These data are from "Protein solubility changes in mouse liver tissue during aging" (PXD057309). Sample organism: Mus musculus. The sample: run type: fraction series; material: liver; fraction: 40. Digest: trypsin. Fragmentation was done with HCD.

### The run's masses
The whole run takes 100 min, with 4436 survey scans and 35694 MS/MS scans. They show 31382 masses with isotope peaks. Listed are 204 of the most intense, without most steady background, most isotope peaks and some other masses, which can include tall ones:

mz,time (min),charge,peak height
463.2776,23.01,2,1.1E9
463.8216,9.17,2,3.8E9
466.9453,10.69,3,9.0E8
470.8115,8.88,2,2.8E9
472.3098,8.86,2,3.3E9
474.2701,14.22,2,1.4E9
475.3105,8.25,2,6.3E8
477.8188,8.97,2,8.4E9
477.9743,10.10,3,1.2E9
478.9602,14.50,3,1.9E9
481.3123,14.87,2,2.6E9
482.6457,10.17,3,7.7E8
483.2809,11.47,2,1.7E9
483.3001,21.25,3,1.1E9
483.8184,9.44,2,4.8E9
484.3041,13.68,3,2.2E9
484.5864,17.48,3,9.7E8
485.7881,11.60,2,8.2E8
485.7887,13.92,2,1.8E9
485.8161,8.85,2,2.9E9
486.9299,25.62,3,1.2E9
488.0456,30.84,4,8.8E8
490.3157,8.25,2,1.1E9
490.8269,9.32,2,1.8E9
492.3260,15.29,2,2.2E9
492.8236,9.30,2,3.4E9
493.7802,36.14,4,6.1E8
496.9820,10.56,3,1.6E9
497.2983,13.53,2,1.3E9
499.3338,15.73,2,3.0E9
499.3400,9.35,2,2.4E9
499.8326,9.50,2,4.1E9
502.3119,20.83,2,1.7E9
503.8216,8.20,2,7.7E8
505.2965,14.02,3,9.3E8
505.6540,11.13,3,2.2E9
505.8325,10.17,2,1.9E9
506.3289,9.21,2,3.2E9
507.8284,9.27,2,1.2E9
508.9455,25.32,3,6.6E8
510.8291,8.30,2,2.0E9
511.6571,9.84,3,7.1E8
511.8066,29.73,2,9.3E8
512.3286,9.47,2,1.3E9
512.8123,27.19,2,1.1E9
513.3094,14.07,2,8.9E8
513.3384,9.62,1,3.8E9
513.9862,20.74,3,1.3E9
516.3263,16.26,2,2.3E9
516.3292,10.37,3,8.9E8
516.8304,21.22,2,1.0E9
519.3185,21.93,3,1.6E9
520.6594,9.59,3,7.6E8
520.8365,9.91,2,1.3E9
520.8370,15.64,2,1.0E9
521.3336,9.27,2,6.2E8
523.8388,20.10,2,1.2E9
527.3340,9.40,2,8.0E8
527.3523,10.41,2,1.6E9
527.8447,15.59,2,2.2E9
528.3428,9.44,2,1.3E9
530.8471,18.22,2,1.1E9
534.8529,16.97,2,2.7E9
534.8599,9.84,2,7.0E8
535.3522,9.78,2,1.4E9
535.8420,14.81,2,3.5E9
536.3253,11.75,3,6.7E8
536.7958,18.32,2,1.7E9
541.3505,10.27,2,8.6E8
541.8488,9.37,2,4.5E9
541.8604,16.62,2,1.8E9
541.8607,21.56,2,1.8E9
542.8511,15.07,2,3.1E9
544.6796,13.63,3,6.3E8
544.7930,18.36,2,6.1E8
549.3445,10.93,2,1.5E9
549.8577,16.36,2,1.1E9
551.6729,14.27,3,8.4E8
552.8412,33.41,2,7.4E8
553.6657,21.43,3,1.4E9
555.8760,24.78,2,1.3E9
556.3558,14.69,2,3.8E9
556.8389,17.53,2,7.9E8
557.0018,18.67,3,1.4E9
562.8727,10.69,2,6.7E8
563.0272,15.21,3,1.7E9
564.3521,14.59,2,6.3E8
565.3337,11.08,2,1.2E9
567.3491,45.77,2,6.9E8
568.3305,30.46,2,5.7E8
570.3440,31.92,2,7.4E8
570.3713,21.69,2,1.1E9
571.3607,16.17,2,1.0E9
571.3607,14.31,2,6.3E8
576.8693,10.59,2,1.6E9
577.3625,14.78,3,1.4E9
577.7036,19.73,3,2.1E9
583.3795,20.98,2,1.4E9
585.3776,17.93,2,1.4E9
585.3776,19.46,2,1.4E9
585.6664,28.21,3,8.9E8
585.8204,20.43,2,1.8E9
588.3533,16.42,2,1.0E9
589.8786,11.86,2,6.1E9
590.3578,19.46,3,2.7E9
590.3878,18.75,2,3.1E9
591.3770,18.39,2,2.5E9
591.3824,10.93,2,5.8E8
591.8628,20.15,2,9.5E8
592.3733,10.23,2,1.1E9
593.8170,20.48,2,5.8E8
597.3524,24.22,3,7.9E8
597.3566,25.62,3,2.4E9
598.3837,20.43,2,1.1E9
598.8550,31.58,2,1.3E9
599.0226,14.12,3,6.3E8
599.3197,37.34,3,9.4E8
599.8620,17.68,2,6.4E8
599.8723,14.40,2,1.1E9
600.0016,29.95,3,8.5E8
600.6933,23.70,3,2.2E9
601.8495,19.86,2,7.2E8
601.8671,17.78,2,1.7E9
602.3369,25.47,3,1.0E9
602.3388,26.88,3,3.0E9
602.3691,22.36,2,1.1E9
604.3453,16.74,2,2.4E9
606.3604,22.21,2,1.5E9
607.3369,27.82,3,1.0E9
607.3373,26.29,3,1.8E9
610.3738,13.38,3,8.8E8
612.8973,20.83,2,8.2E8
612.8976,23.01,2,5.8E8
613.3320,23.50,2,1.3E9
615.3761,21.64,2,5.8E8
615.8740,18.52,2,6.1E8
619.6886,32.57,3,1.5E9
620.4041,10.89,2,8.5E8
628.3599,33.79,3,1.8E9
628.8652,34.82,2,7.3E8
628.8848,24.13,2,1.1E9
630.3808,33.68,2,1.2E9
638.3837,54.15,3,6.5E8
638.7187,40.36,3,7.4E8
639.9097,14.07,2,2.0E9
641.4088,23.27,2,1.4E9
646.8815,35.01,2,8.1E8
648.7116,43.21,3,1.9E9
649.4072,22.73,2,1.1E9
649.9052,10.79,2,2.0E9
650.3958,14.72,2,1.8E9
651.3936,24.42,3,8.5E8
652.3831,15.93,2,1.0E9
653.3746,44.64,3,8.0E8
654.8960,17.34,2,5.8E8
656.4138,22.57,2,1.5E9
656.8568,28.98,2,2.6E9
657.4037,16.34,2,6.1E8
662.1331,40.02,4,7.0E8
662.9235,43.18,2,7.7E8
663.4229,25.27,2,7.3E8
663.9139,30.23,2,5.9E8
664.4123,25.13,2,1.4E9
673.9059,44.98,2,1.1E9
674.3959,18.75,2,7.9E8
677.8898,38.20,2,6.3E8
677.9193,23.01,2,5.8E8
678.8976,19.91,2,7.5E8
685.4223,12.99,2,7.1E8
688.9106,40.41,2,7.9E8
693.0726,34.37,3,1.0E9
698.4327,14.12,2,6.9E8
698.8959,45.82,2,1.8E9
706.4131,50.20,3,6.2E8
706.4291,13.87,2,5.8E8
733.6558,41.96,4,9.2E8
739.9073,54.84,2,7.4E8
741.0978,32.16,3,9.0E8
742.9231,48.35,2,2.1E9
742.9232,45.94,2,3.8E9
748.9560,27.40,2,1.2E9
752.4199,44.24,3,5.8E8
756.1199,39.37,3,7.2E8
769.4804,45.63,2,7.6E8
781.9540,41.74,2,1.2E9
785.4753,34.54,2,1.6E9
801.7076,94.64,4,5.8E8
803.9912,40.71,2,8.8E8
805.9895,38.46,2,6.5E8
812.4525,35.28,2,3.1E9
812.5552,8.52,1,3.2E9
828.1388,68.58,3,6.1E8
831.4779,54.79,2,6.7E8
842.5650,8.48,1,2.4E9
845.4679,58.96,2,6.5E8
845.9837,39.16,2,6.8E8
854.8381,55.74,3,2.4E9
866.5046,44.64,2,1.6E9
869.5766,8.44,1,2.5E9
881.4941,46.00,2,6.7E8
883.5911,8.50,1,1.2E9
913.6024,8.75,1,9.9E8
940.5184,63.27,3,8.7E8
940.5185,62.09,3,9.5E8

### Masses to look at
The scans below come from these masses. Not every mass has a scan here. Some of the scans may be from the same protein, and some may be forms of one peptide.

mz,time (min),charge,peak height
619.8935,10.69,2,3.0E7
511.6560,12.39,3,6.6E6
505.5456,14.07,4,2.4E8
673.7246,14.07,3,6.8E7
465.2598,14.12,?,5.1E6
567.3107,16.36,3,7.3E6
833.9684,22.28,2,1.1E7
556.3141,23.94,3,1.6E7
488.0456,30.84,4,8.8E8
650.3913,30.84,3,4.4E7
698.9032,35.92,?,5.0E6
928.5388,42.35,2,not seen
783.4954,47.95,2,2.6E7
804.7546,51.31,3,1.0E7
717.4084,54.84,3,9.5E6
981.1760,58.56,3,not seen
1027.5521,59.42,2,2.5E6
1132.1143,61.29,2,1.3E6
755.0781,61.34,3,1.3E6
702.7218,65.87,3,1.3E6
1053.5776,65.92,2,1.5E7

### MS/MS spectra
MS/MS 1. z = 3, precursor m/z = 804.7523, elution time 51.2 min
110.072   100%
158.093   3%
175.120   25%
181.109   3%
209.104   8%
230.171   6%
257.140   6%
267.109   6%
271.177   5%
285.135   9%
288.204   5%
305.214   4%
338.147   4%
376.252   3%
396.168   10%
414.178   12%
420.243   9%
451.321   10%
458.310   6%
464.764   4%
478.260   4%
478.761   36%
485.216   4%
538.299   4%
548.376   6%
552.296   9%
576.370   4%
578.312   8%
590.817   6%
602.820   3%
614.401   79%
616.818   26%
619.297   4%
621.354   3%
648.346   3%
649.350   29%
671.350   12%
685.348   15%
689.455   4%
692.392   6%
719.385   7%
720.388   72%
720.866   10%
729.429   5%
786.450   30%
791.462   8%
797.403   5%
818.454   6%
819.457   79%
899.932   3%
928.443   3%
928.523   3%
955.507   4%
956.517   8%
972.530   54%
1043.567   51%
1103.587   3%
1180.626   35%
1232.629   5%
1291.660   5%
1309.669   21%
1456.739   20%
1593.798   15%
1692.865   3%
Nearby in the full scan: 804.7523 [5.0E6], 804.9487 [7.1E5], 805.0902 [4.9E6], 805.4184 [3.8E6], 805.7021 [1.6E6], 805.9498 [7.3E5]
What each peak is:
110.072	H immonium
158.093	y1-NH3
175.120	y1
181.109	internal HA-CO
209.104	internal HA
257.140	internal HF-CO
267.109	internal EH
271.177	y2-NH3
285.135	internal HF
288.204	y2
305.214	intact tag
338.147	internal EHA
396.168	internal HFE-H2O
414.178	internal HFE
420.243	b1
458.310	y4
478.260	y9-NH3^2
478.761	b7^2
485.216	internal FEHA
552.296	b8^2
578.312	b3
590.817	y11^2
614.401	y6
616.818	b9^2
621.354	a4
649.350	b4
685.348	b10^2
692.392	a5
720.388	b5
720.866	b11^2
729.429	y7
786.450	y8
791.462	a6
797.403	y14^2
819.457	b6
899.932	b14^2
928.443	b15^2
928.523	a7
955.507	y9-NH3
956.517	b7
972.530	y9
1043.567	y10
1103.587	b8
1180.626	y11
1232.629	b9
1291.660	y12-H2O
1309.669	y12
1456.739	y13
1593.798	y14
1692.865	y15
Plausible peptides:
  (+304.21)-DGTAAVHFEHAWGDGVAVLR - 99%
From: Carnitine O-palmitoyltransferase 2, mitochondrial (Cpt2, P52825)

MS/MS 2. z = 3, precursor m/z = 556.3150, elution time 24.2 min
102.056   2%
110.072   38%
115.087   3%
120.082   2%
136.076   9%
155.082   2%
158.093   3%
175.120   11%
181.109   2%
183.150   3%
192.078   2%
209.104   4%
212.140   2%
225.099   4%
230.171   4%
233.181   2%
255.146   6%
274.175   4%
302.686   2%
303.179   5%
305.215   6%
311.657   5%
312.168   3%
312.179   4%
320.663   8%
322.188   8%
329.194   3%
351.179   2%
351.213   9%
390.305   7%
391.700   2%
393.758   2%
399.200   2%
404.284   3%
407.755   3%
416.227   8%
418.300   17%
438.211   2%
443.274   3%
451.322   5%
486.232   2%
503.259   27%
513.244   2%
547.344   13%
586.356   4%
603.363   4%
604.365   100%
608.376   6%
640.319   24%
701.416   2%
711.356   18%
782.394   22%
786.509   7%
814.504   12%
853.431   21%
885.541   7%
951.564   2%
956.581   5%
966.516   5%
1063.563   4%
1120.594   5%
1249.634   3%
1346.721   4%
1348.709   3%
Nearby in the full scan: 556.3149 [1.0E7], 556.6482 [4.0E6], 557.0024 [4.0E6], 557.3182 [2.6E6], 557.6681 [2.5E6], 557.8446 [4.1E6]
What each peak is:
102.056	E immonium
110.072	H immonium
155.082	internal GP
158.093	y1-NH3
175.120	y1
181.109	internal AH-CO
209.104	internal AH
225.099	internal HS
255.146	y2-NH3
305.215	intact tag
311.657	y6-H2O^2
312.168	y3-NH3
320.663	y6^2
329.194	y3
351.179	internal AAAH
390.305	a1
391.700	y8^2
399.200	y4-NH3
416.227	y4
418.300	b1
486.232	y5-NH3
503.259	y5
547.344	b2
586.356	b3-H2O
604.365	b3
640.319	y6
701.416	b4
711.356	y7
782.394	y8
786.509	a5
814.504	b5
853.431	y9
885.541	b6
956.581	b7
966.516	y10
1063.563	y11
1120.594	y12
1249.634	y13
Plausible peptides:
  (+304.21)-LEGPLAAAHSSGPR - 99%
From: Aspartate dehydrogenase domain-containing protein (Aspdh, Q9DCQ2)

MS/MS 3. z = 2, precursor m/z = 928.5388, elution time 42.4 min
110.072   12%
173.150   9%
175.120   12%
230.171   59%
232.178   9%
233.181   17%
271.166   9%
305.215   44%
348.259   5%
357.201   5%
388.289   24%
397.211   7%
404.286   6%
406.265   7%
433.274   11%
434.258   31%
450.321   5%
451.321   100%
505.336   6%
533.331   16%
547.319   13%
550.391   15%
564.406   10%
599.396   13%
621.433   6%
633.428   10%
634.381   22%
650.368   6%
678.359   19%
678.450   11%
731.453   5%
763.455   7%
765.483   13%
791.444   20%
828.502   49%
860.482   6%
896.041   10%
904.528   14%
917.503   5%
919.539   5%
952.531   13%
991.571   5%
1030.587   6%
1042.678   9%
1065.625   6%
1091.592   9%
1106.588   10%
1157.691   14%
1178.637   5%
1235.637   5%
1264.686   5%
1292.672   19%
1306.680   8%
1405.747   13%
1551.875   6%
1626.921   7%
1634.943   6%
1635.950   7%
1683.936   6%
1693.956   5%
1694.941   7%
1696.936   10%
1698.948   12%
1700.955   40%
What each peak is:
305.215	intact tag
433.274	b1
451.321	y1
547.319	b2
550.391	y2
621.433	y3
650.368	a3
678.359	b3
791.444	b4
904.528	b5
952.531	y6
991.571	b6
1065.625	y7
1106.588	b7
1235.637	b8
1306.680	b9
1405.747	b10
Plausible peptides:
  (+304.21)-QNMILSDEAVK(+304.21) - 90%
From: Transport and Golgi organization protein 1 homolog (Mia3, Q8BI84)

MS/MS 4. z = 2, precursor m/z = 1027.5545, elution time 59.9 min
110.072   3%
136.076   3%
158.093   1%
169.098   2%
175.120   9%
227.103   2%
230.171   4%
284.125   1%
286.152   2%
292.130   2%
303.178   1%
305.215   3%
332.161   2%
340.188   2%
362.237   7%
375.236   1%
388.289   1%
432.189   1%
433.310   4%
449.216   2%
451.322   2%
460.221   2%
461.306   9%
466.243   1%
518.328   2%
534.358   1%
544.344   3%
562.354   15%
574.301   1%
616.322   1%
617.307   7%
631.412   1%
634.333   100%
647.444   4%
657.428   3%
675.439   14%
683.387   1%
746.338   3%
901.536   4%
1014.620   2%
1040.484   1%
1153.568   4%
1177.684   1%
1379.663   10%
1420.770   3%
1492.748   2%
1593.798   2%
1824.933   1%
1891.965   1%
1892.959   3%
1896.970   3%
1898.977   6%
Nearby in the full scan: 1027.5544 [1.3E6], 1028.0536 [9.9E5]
What each peak is:
136.076	Y immonium
158.093	y1-NH3
169.098	internal PA
175.120	y1
227.103	internal PE
284.125	internal DPA
286.152	y2-NH3
292.130	internal YQ
303.178	y2
305.215	intact tag
332.161	internal PAY
340.188	internal LPE
362.237	b1
433.310	a2
449.216	y3-NH3
460.221	internal PAYQ
461.306	b2
466.243	y3
534.358	a3
544.344	b3-H2O
562.354	b3
617.307	y5-NH3
634.333	y5
647.444	a4
657.428	b4-H2O
675.439	b4
746.338	internal PELYQD
901.536	b6
1014.620	b7
1040.484	y8
1153.568	y9
1177.684	b8
1379.663	y11
1420.770	b10
1492.748	y12
1593.798	y13
Plausible peptides:
  (+304.21)-GVTLPELYQDPAYQR - 99%
From: Carnitine O-palmitoyltransferase 2, mitochondrial (Cpt2, P52825)

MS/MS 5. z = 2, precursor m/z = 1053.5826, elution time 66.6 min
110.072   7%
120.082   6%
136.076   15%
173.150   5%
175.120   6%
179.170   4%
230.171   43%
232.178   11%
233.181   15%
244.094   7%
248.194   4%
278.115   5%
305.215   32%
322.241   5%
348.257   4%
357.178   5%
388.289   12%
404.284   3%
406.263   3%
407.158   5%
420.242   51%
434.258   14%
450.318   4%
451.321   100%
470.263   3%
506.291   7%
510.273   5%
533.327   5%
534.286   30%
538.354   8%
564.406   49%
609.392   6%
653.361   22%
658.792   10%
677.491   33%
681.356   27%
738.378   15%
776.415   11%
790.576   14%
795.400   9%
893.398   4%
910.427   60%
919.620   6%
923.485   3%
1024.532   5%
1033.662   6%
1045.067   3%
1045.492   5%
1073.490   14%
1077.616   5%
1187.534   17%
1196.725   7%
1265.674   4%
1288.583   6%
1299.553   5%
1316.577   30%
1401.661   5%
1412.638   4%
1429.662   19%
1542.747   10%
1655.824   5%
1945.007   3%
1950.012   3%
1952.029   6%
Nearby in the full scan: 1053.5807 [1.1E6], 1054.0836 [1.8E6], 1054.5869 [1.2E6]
What each peak is:
120.082	F immonium
136.076	Y immonium
244.094	internal NE
278.115	internal YN
305.215	intact tag
357.178	internal NEL
407.158	internal YNE
420.242	b1
451.321	y1
470.263	internal NELL
506.291	a2
534.286	b2
564.406	y2
653.361	a3
677.491	y3
681.356	b3
738.378	b4
790.576	y4
795.400	b5
893.398	b6-NH3
910.427	b6
919.620	y5
1033.662	y6
1045.067	parent-NH3^2
1045.492	a7
1073.490	b7
1187.534	b8
1196.725	y7
1288.583	a9
1299.553	b9-NH3
1316.577	b9
1401.661	a10
1412.638	b10-NH3
1429.662	b10
1542.747	b11
1655.824	b12
Plausible peptides:
  (+304.21)-DNFGGDYNELLLK(+304.21) - 99%
From: Tryptophan 2,3-dioxygenase (Tdo2, P48776)

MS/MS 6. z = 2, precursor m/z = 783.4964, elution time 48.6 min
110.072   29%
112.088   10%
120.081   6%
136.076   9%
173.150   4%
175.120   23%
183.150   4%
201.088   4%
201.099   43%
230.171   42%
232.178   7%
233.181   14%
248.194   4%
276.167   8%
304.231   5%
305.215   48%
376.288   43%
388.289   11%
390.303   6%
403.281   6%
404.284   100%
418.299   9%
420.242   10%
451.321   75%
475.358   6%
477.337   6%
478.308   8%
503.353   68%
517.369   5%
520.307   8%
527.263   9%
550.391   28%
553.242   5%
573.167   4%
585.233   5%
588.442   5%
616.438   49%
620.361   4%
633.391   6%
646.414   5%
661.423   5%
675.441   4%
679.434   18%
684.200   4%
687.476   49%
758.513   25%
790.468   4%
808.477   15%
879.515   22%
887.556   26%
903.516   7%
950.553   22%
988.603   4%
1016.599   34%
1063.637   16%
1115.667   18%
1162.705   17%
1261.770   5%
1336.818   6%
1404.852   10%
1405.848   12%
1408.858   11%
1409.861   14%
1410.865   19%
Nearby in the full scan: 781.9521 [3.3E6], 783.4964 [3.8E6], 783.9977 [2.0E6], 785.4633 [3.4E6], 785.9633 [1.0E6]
What each peak is:
201.088	internal AE
305.215	intact tag
376.288	a1
404.284	b1
451.321	y1
475.358	a2
503.353	b2
550.391	y2
588.442	a3
616.438	b3
661.423	y3-H2O
679.434	y3
687.476	b4
758.513	b5
790.468	y4-H2O
808.477	y4
879.515	y5
887.556	b6
950.553	y6
988.603	a7
1016.599	b7
1063.637	y7
1115.667	b8
1162.705	y8
Plausible peptides:
  (+304.21)-VVLAAEEVK(+304.21) - 99%
From: Transport and Golgi organization protein 1 homolog (Mia3, Q8BI84)

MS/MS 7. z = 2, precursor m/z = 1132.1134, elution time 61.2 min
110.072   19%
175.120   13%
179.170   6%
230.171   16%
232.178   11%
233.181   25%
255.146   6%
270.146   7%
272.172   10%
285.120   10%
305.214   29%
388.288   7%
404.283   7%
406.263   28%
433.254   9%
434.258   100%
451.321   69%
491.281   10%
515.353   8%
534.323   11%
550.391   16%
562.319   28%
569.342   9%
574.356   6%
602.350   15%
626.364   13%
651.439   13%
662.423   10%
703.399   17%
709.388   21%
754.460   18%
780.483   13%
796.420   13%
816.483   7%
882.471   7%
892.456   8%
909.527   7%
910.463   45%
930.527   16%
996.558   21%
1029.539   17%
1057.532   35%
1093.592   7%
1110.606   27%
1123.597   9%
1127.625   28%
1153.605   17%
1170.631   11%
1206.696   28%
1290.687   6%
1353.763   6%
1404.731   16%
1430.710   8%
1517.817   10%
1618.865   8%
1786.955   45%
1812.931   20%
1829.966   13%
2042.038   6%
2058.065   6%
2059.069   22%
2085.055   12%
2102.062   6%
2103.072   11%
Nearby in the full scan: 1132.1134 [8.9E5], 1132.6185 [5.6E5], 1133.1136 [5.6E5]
What each peak is:
305.214	intact tag
406.263	a1
434.258	b1
451.321	y1
491.281	b2
534.323	a3
550.391	y2
562.319	b3
651.439	y3
709.388	b4
780.483	y4
796.420	b5
882.471	a6
892.456	b6-H2O
909.527	y5
910.463	b6
996.558	y6
1029.539	a7
1057.532	b7
1123.597	parent-NH3^2
1206.696	y8
1353.763	y9
1829.966	y14
Plausible peptides:
  (+304.21)-EGAFSNFPISEETVK(+304.21) - 99%
From: Nucleolar RNA helicase 2 (Ddx21, Q9JIK5)

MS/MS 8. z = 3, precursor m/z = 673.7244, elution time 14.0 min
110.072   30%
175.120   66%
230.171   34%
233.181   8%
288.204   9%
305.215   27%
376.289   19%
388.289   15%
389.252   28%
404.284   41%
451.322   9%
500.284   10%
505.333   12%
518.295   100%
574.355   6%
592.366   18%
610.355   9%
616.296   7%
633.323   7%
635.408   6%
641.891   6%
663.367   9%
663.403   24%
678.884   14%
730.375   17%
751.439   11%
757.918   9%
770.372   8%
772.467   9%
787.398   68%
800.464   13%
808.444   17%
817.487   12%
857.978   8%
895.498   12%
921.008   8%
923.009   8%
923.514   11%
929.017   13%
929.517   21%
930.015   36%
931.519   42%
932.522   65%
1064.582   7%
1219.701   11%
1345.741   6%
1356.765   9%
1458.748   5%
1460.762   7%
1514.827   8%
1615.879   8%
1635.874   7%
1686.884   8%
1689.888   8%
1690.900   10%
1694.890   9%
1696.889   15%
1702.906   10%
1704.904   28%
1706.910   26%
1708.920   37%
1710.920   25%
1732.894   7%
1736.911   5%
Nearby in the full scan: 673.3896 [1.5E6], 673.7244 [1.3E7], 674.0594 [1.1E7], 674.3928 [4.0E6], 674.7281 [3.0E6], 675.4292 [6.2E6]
What each peak is:
110.072	H immonium
175.120	y1
288.204	y2
305.215	intact tag
376.289	a1
389.252	y3
404.284	b1
500.284	y4-H2O
505.333	b2
518.295	y4
574.355	b3-H2O
592.366	b3
610.355	y8^2
616.296	y5-NH3
633.323	y5
635.408	a4
663.403	b4
678.884	y9^2
730.375	y6
751.439	b9^2
757.918	y11^2
770.372	y7-NH3
772.467	a5
787.398	y7
800.464	b5
808.444	y12^2
857.978	b11-NH3^2
1219.701	y8
1356.765	y9
1514.827	y11
1615.879	y12
Plausible peptides:
  (+304.21)-VTSAHK(+304.21)GPDETLR - 99%
From: Bifunctional phosphoribosylaminoimidazole carboxylase/phosphoribosylaminoimidazole succinocarboxamide synthetase (Paics, Q9DCL9)

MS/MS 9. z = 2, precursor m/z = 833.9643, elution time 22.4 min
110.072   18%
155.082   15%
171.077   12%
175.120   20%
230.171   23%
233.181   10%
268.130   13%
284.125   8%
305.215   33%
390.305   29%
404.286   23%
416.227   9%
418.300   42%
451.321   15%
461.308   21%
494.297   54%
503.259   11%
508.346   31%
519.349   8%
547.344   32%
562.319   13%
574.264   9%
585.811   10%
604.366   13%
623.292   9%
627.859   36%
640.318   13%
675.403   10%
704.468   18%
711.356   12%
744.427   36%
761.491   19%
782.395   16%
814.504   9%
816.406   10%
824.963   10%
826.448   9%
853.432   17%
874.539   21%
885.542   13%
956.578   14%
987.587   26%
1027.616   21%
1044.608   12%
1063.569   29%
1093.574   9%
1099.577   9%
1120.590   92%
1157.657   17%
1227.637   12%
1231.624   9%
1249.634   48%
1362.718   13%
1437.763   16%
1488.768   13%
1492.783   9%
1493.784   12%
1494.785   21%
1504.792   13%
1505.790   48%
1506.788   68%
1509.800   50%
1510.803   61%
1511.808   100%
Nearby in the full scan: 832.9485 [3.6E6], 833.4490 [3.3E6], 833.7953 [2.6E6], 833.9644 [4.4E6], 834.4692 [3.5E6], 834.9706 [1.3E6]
The same neutral mass as scan 2, at another charge, but 2 min earlier. Shared peaks include that scan's y5, y6, y7, y8, y9, y11, y12 and y13.
What each peak is:
110.072	H immonium
175.120	y1
284.125	internal EGP
305.215	intact tag
390.305	a1
416.227	y4
418.300	b1
503.259	y5
519.349	a2
547.344	b2
604.366	b3
623.292	y6-NH3
640.318	y6
711.356	y7
782.395	y8
814.504	b5
824.963	parent-H2O^2
853.432	y9
885.542	b6
956.578	b7
1027.616	b8
1063.569	y11
1120.590	y12
1231.624	y13-H2O
1249.634	y13
Plausible peptides:
  (+304.21)-LEGPLAAAHSSGPR - 99%
From: Aspartate dehydrogenase domain-containing protein (Aspdh, Q9DCQ2)

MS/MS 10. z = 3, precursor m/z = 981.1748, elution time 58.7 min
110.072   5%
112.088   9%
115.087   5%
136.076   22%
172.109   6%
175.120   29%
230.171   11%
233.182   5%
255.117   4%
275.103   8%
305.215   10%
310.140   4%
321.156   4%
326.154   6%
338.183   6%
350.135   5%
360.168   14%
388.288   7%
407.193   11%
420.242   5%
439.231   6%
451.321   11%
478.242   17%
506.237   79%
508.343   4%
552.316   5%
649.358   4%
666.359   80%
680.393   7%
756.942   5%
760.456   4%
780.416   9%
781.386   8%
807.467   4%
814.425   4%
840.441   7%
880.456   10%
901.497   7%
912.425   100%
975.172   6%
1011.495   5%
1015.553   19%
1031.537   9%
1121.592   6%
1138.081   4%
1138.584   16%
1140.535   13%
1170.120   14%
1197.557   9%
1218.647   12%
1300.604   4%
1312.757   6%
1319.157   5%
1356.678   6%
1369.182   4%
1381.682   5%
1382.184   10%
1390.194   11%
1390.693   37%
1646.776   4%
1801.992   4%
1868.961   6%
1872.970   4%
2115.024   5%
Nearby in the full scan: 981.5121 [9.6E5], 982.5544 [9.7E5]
What each peak is:
112.088	R-NH3 immonium
136.076	Y immonium
175.120	y1
275.103	b2-H2O
305.215	intact tag
310.140	internal PPD
321.156	y2-NH3
338.183	y2
350.135	b3
407.193	internal PPPD
439.231	y3
478.242	a4
506.237	b4
552.316	y4
666.359	y5
756.942	y10^2
781.386	y6
807.467	y11^2
880.456	y7
901.497	y13^2
912.425	b8
975.172	parent-H2O^3
1011.495	b9
1015.553	y15^2
1031.537	b16^2
1121.592	y17^2
1138.584	b18^2
1140.535	b10
1170.120	y18^2
1197.557	b11
1218.647	y19^2
1312.757	y8
1801.992	y13
Plausible peptides:
  (+42.01)-SYGRPPPDVEGMTSLK(+304.21)VDNLTYR - 99%
From: Serine/arginine-rich splicing factor 2 (Srsf2, Q62093)

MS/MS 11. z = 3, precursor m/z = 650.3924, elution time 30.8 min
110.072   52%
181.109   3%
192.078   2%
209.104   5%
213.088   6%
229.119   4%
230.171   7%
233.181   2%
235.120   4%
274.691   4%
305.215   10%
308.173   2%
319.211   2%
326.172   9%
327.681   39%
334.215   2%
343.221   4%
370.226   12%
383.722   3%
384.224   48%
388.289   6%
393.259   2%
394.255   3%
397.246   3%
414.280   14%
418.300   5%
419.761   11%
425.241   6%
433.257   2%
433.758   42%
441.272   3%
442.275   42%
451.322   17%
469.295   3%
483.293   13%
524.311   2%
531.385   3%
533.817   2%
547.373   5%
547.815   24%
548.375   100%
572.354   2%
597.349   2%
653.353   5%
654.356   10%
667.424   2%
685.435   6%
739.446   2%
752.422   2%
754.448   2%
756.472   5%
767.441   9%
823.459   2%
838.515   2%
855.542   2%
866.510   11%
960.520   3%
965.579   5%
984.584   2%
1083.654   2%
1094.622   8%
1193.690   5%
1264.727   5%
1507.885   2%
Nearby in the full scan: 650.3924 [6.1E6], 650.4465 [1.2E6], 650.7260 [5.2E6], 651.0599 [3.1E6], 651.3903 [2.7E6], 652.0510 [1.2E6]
What each peak is:
110.072	H immonium
181.109	internal AH-CO
209.104	internal AH
213.088	internal PD
229.119	internal DL
235.120	internal HP
274.691	y2^2
305.215	intact tag
308.173	internal VAH
326.172	internal PDL
327.681	b3^2
343.221	y3^2
370.226	y4-NH3^2
384.224	b4^2
414.280	a1
419.761	y5-NH3^2
425.241	internal PDLV
433.758	b5^2
441.272	internal LVVE
442.275	b1
451.322	y1
483.293	b6^2
524.311	internal PDLVV
533.817	y7-NH3^2
547.815	b7^2
548.375	y2
597.349	b8^2
653.353	internal PDLVVE
654.356	b3
667.424	y3-H2O
685.435	y3
739.446	y4-NH3
754.448	y11^2
756.472	y4
767.441	b4
838.515	y5-NH3
855.542	y5
866.510	b5
965.579	b6
984.584	y6
1083.654	y7
1094.622	b7
1193.690	b8
1264.727	b9
1507.885	y11
Plausible peptides:
  (+304.21)-HPDLVVEVAHPK(+304.21) - 99%
From: Aspartate dehydrogenase domain-containing protein (Aspdh, Q9DCQ2)

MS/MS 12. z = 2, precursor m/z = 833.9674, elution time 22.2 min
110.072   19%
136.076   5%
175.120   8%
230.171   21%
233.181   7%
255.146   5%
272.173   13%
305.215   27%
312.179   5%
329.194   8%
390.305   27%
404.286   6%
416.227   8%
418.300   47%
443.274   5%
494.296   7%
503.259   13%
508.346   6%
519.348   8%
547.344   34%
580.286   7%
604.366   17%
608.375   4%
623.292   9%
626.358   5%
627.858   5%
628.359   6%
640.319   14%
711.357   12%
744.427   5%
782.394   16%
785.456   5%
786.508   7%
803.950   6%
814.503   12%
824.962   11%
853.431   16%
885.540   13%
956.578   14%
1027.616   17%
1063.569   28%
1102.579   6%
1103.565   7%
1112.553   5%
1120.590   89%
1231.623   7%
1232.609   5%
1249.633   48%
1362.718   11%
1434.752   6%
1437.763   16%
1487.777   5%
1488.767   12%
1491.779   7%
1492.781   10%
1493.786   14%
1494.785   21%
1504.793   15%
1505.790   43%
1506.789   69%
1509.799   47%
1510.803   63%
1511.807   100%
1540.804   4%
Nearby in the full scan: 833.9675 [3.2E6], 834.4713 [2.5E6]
The same neutral mass as scan 2, in a different charge state, but 2 min earlier. Recurring here: scan 2's y5, y6, y7, y8, y9, y11, y12 and y13.
What each peak is:
110.072	H immonium
175.120	y1
255.146	y2-NH3
272.173	y2
305.215	intact tag
329.194	y3
390.305	a1
416.227	y4
418.300	b1
503.259	y5
519.348	a2
547.344	b2
604.366	b3
623.292	y6-NH3
626.358	b10^2
640.319	y6
711.357	y7
782.394	y8
786.508	a5
814.503	b5
824.962	parent-H2O^2
853.431	y9
885.540	b6
956.578	b7
1027.616	b8
1063.569	y11
1102.579	y12-H2O
1103.565	y12-NH3
1120.590	y12
1231.623	y13-H2O
1232.609	y13-NH3
1249.633	y13
Plausible peptides:
  (+304.21)-LEGPLAAAHSSGPR - 99%
From: Aspartate dehydrogenase domain-containing protein (Aspdh, Q9DCQ2)

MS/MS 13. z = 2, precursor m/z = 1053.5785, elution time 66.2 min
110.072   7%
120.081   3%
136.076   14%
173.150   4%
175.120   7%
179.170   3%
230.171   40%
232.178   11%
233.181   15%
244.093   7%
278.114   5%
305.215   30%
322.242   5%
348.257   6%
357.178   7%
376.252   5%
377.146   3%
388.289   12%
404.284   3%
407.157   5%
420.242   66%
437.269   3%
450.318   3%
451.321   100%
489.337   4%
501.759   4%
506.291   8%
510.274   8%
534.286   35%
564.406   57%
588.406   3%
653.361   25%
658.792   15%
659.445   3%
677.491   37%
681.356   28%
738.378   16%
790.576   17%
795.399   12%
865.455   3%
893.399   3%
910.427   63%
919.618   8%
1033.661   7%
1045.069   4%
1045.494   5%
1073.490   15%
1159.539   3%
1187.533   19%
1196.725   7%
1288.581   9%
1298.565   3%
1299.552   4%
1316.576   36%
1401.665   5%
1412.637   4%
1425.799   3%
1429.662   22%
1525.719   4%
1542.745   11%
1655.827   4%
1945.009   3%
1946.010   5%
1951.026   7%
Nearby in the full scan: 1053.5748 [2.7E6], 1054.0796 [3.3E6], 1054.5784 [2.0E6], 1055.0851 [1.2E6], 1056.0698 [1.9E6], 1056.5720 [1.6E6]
Same precursor as scan 5 and at about the same time. Recurring here: scan 5's b12, y1, y2, y3, y4, y5, y6 and y7.
What each peak is:
120.081	F immonium
136.076	Y immonium
244.093	internal NE
278.114	internal YN
305.215	intact tag
357.178	internal NEL
377.146	internal FGGD
407.157	internal YNE
420.242	b1
451.321	y1
506.291	a2
534.286	b2
564.406	y2
653.361	a3
677.491	y3
681.356	b3
738.378	b4
790.576	y4
795.399	b5
893.399	b6-NH3
910.427	b6
919.618	y5
1033.661	y6
1045.069	parent-NH3^2
1045.494	a7
1073.490	b7
1159.539	a8
1187.533	b8
1196.725	y7
1288.581	a9
1298.565	b9-H2O
1299.552	b9-NH3
1316.576	b9
1401.665	a10
1412.637	b10-NH3
1425.799	y10
1429.662	b10
1525.719	b11-NH3
1542.745	b11
1655.827	b12
Plausible peptides:
  (+304.21)-DNFGGDYNELLLK(+304.21) - 99%
From: Tryptophan 2,3-dioxygenase (Tdo2, P48776)

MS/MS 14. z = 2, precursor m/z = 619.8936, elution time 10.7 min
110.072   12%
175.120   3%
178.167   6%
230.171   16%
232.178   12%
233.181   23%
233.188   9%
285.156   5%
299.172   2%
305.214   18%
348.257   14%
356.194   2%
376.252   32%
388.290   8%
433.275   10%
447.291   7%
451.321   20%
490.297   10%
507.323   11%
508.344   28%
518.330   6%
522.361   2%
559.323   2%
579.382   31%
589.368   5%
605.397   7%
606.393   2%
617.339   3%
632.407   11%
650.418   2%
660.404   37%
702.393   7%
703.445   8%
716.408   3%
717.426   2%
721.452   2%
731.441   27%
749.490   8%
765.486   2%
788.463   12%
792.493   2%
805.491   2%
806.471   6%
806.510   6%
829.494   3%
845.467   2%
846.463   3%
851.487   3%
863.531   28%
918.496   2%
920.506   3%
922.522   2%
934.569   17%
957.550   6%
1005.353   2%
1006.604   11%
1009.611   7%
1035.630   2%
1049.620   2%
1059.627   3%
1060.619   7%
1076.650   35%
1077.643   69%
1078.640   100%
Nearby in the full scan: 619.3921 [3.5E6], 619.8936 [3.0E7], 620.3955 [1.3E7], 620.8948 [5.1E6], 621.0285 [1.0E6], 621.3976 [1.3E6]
What each peak is:
305.214	intact tag
348.257	a1
376.252	b1
447.291	b2
451.321	y1
518.330	b3
522.361	y2
589.368	b4
632.407	y3-H2O
650.418	y3
703.445	y4-H2O
717.426	b5
721.452	y4
788.463	b6
792.493	y5
863.531	y6
Plausible peptides:
  (+304.21)-AAAAQAK(+304.21) - 99%
From: Ribitol-5-phosphate xylosyltransferase 1 (Rxylt1, Q8VDX6)

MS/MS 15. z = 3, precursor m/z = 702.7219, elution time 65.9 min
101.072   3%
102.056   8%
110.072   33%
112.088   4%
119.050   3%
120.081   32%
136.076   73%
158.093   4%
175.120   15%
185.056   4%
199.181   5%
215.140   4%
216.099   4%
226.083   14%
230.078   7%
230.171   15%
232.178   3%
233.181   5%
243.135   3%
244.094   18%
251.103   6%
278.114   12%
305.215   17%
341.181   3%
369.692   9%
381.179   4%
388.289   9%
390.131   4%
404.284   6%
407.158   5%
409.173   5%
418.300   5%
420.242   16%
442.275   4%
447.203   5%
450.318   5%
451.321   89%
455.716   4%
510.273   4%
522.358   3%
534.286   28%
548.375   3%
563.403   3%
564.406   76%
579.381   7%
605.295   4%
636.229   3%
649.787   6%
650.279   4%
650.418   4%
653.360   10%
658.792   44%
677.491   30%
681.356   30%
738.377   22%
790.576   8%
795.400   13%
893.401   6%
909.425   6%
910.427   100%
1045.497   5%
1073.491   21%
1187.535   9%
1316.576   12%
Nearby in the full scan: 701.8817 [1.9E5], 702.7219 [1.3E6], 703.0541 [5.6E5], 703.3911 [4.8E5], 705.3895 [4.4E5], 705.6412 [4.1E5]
The same neutral mass as scan 13, at another charge and at about the same time. The peaks in common include scan 13's b6, b7, b8, b9, y1, y2, y3 and y4.
What each peak is:
102.056	E immonium
120.081	F immonium
136.076	Y immonium
215.140	internal EL-CO
216.099	internal NE-CO
226.083	internal NE-H2O
230.078	internal GGD
243.135	internal EL
244.094	internal NE
278.114	internal YN
305.215	intact tag
407.158	internal YNE
420.242	b1
451.321	y1
534.286	b2
564.406	y2
653.360	a3
677.491	y3
681.356	b3
738.377	b4
790.576	y4
795.400	b5
893.401	b6-NH3
910.427	b6
1045.497	a7
1073.491	b7
1187.535	b8
1316.576	b9
Plausible peptides:
  (+304.21)-DNFGGDYNELLLK(+304.21) - 99%
From: Tryptophan 2,3-dioxygenase (Tdo2, P48776)

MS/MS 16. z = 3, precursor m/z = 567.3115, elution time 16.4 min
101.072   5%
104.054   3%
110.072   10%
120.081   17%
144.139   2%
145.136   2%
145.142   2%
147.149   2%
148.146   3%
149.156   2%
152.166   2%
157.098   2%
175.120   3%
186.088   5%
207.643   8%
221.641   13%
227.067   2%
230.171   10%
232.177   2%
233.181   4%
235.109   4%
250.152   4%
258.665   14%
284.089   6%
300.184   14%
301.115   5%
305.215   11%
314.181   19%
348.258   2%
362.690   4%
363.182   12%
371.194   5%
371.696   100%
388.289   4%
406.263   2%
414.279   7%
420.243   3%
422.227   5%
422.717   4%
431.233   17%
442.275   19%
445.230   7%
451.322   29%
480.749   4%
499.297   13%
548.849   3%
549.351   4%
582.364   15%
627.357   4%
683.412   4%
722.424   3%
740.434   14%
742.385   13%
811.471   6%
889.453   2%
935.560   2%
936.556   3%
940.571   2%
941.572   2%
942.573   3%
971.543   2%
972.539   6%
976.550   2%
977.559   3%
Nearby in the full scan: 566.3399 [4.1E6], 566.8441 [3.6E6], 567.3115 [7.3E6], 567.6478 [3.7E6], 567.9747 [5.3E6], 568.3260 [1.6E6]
What each peak is:
101.072	Q immonium
104.054	M immonium
110.072	H immonium
120.081	F immonium
186.088	internal GQ
221.641	b1^2
250.152	b2^2
301.115	internal GQD
305.215	intact tag
314.181	b3^2
362.690	b4-H2O^2
363.182	b4-NH3^2
371.696	b4^2
414.279	a1
442.275	b1
445.230	b5^2
451.322	y1
480.749	b6^2
499.297	b2
582.364	y2
627.357	b3
683.412	y3
722.424	y4-H2O
740.434	y4
742.385	b4
811.471	y5
889.453	b5
Plausible peptides:
  (+304.21)-HGQDFAGTMK(+304.21) - 99%
From: Proto-oncogene vav (Vav1, P27870)

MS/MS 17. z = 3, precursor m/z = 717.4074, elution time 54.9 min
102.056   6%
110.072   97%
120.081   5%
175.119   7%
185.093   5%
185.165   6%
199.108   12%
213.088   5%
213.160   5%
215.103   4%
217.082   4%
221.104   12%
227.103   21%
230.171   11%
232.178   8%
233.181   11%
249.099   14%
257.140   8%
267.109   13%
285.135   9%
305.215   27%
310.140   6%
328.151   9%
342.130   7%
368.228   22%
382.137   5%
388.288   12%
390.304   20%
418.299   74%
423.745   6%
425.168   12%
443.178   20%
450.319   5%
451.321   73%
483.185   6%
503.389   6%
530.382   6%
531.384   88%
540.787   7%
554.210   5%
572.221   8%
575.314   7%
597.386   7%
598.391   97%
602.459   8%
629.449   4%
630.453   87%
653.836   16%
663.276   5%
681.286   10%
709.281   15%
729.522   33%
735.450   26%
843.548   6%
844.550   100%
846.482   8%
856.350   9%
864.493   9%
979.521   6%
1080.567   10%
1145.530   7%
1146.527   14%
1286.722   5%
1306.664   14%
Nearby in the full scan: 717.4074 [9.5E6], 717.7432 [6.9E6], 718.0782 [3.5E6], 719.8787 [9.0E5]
What each peak is:
102.056	E immonium
110.072	H immonium
120.081	F immonium
185.093	internal DP-CO
185.165	internal LV-CO
199.108	internal PE-CO
213.088	internal DP
213.160	internal LV
215.103	internal VD
217.082	internal TD
227.103	internal PE
249.099	internal EH-H2O
257.140	internal HF-CO
267.109	internal EH
285.135	internal HF
305.215	intact tag
310.140	internal PET-H2O
328.151	internal PET
342.130	internal DPE
368.228	y3^2
382.137	internal DEH
390.304	a1
418.299	b1
423.745	y4-H2O^2
443.178	internal DPET
451.321	y1
483.185	internal TDEH
503.389	a2
531.384	b2
540.787	y6^2
572.221	internal PETDE
598.391	y2
602.459	a3
630.453	b3
653.836	y8^2
709.281	internal PETDEH
729.522	b4
735.450	y3
844.550	b5
846.482	y4-H2O
864.493	y4
979.521	y5
1080.567	y6
1286.722	b9
1306.664	y8
Plausible peptides:
  (+304.21)-LLVVDPETDEHFK(+304.21) - 99%
From: Na(+)/H(+) exchange regulatory cofactor NHE-RF2 (Nherf2, Q9JHL1)

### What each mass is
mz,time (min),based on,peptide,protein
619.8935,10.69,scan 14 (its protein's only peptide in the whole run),(+304.21)-AAAAQAK(+304.21),Rxylt1 (rests on one peptide)
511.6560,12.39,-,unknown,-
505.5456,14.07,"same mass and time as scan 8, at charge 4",(+304.21)-VTSAHK(+304.21)GPDETLR,Paics
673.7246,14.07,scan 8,(+304.21)-VTSAHK(+304.21)GPDETLR,Paics
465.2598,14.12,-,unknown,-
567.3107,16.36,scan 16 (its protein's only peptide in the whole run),(+304.21)-HGQDFAGTMK(+304.21),Vav1 (rests on one peptide)
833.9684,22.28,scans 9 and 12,(+304.21)-LEGPLAAAHSSGPR,Aspdh
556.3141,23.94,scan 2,(+304.21)-LEGPLAAAHSSGPR,Aspdh
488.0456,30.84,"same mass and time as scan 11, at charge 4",(+304.21)-HPDLVVEVAHPK(+304.21),Aspdh
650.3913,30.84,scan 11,(+304.21)-HPDLVVEVAHPK(+304.21),Aspdh
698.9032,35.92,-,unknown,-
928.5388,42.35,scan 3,(+304.21)-QNMILSDEAVK(+304.21),Mia3
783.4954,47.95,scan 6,(+304.21)-VVLAAEEVK(+304.21),Mia3
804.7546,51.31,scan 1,(+304.21)-DGTAAVHFEHAWGDGVAVLR,Cpt2
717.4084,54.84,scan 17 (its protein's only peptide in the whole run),(+304.21)-LLVVDPETDEHFK(+304.21),Nherf2 (rests on one peptide)
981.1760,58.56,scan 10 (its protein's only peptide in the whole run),(+42.01)-SYGRPPPDVEGMTSLK(+304.21)VDNLTYR,Srsf2 (rests on one peptide)
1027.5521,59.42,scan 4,(+304.21)-GVTLPELYQDPAYQR,Cpt2
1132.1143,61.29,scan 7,(+304.21)-EGAFSNFPISEETVK(+304.21),Ddx21
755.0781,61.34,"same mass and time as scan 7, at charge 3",(+304.21)-EGAFSNFPISEETVK(+304.21),Ddx21
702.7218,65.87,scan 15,(+304.21)-DNFGGDYNELLLK(+304.21),Tdo2
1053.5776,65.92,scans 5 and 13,(+304.21)-DNFGGDYNELLLK(+304.21),Tdo2

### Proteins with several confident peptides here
- Scans 1 and 4: 2 peptides of Carnitine O-palmitoyltransferase 2, mitochondrial (Cpt2, P52825). These scans cover residues 363-382 and 567-581 of its 658 residues.
- Scans 2, 9, 11 and 12: 2 peptides of Aspartate dehydrogenase domain-containing protein (Aspdh, Q9DCQ2). These scans cover residues 71-82 and 163-176 of its 287 residues.
- Scans 3 and 6: 2 peptides of Transport and Golgi organization protein 1 homolog (Mia3, Q8BI84). These scans cover residues 1281-1291 and 1586-1594 of its 1930 residues.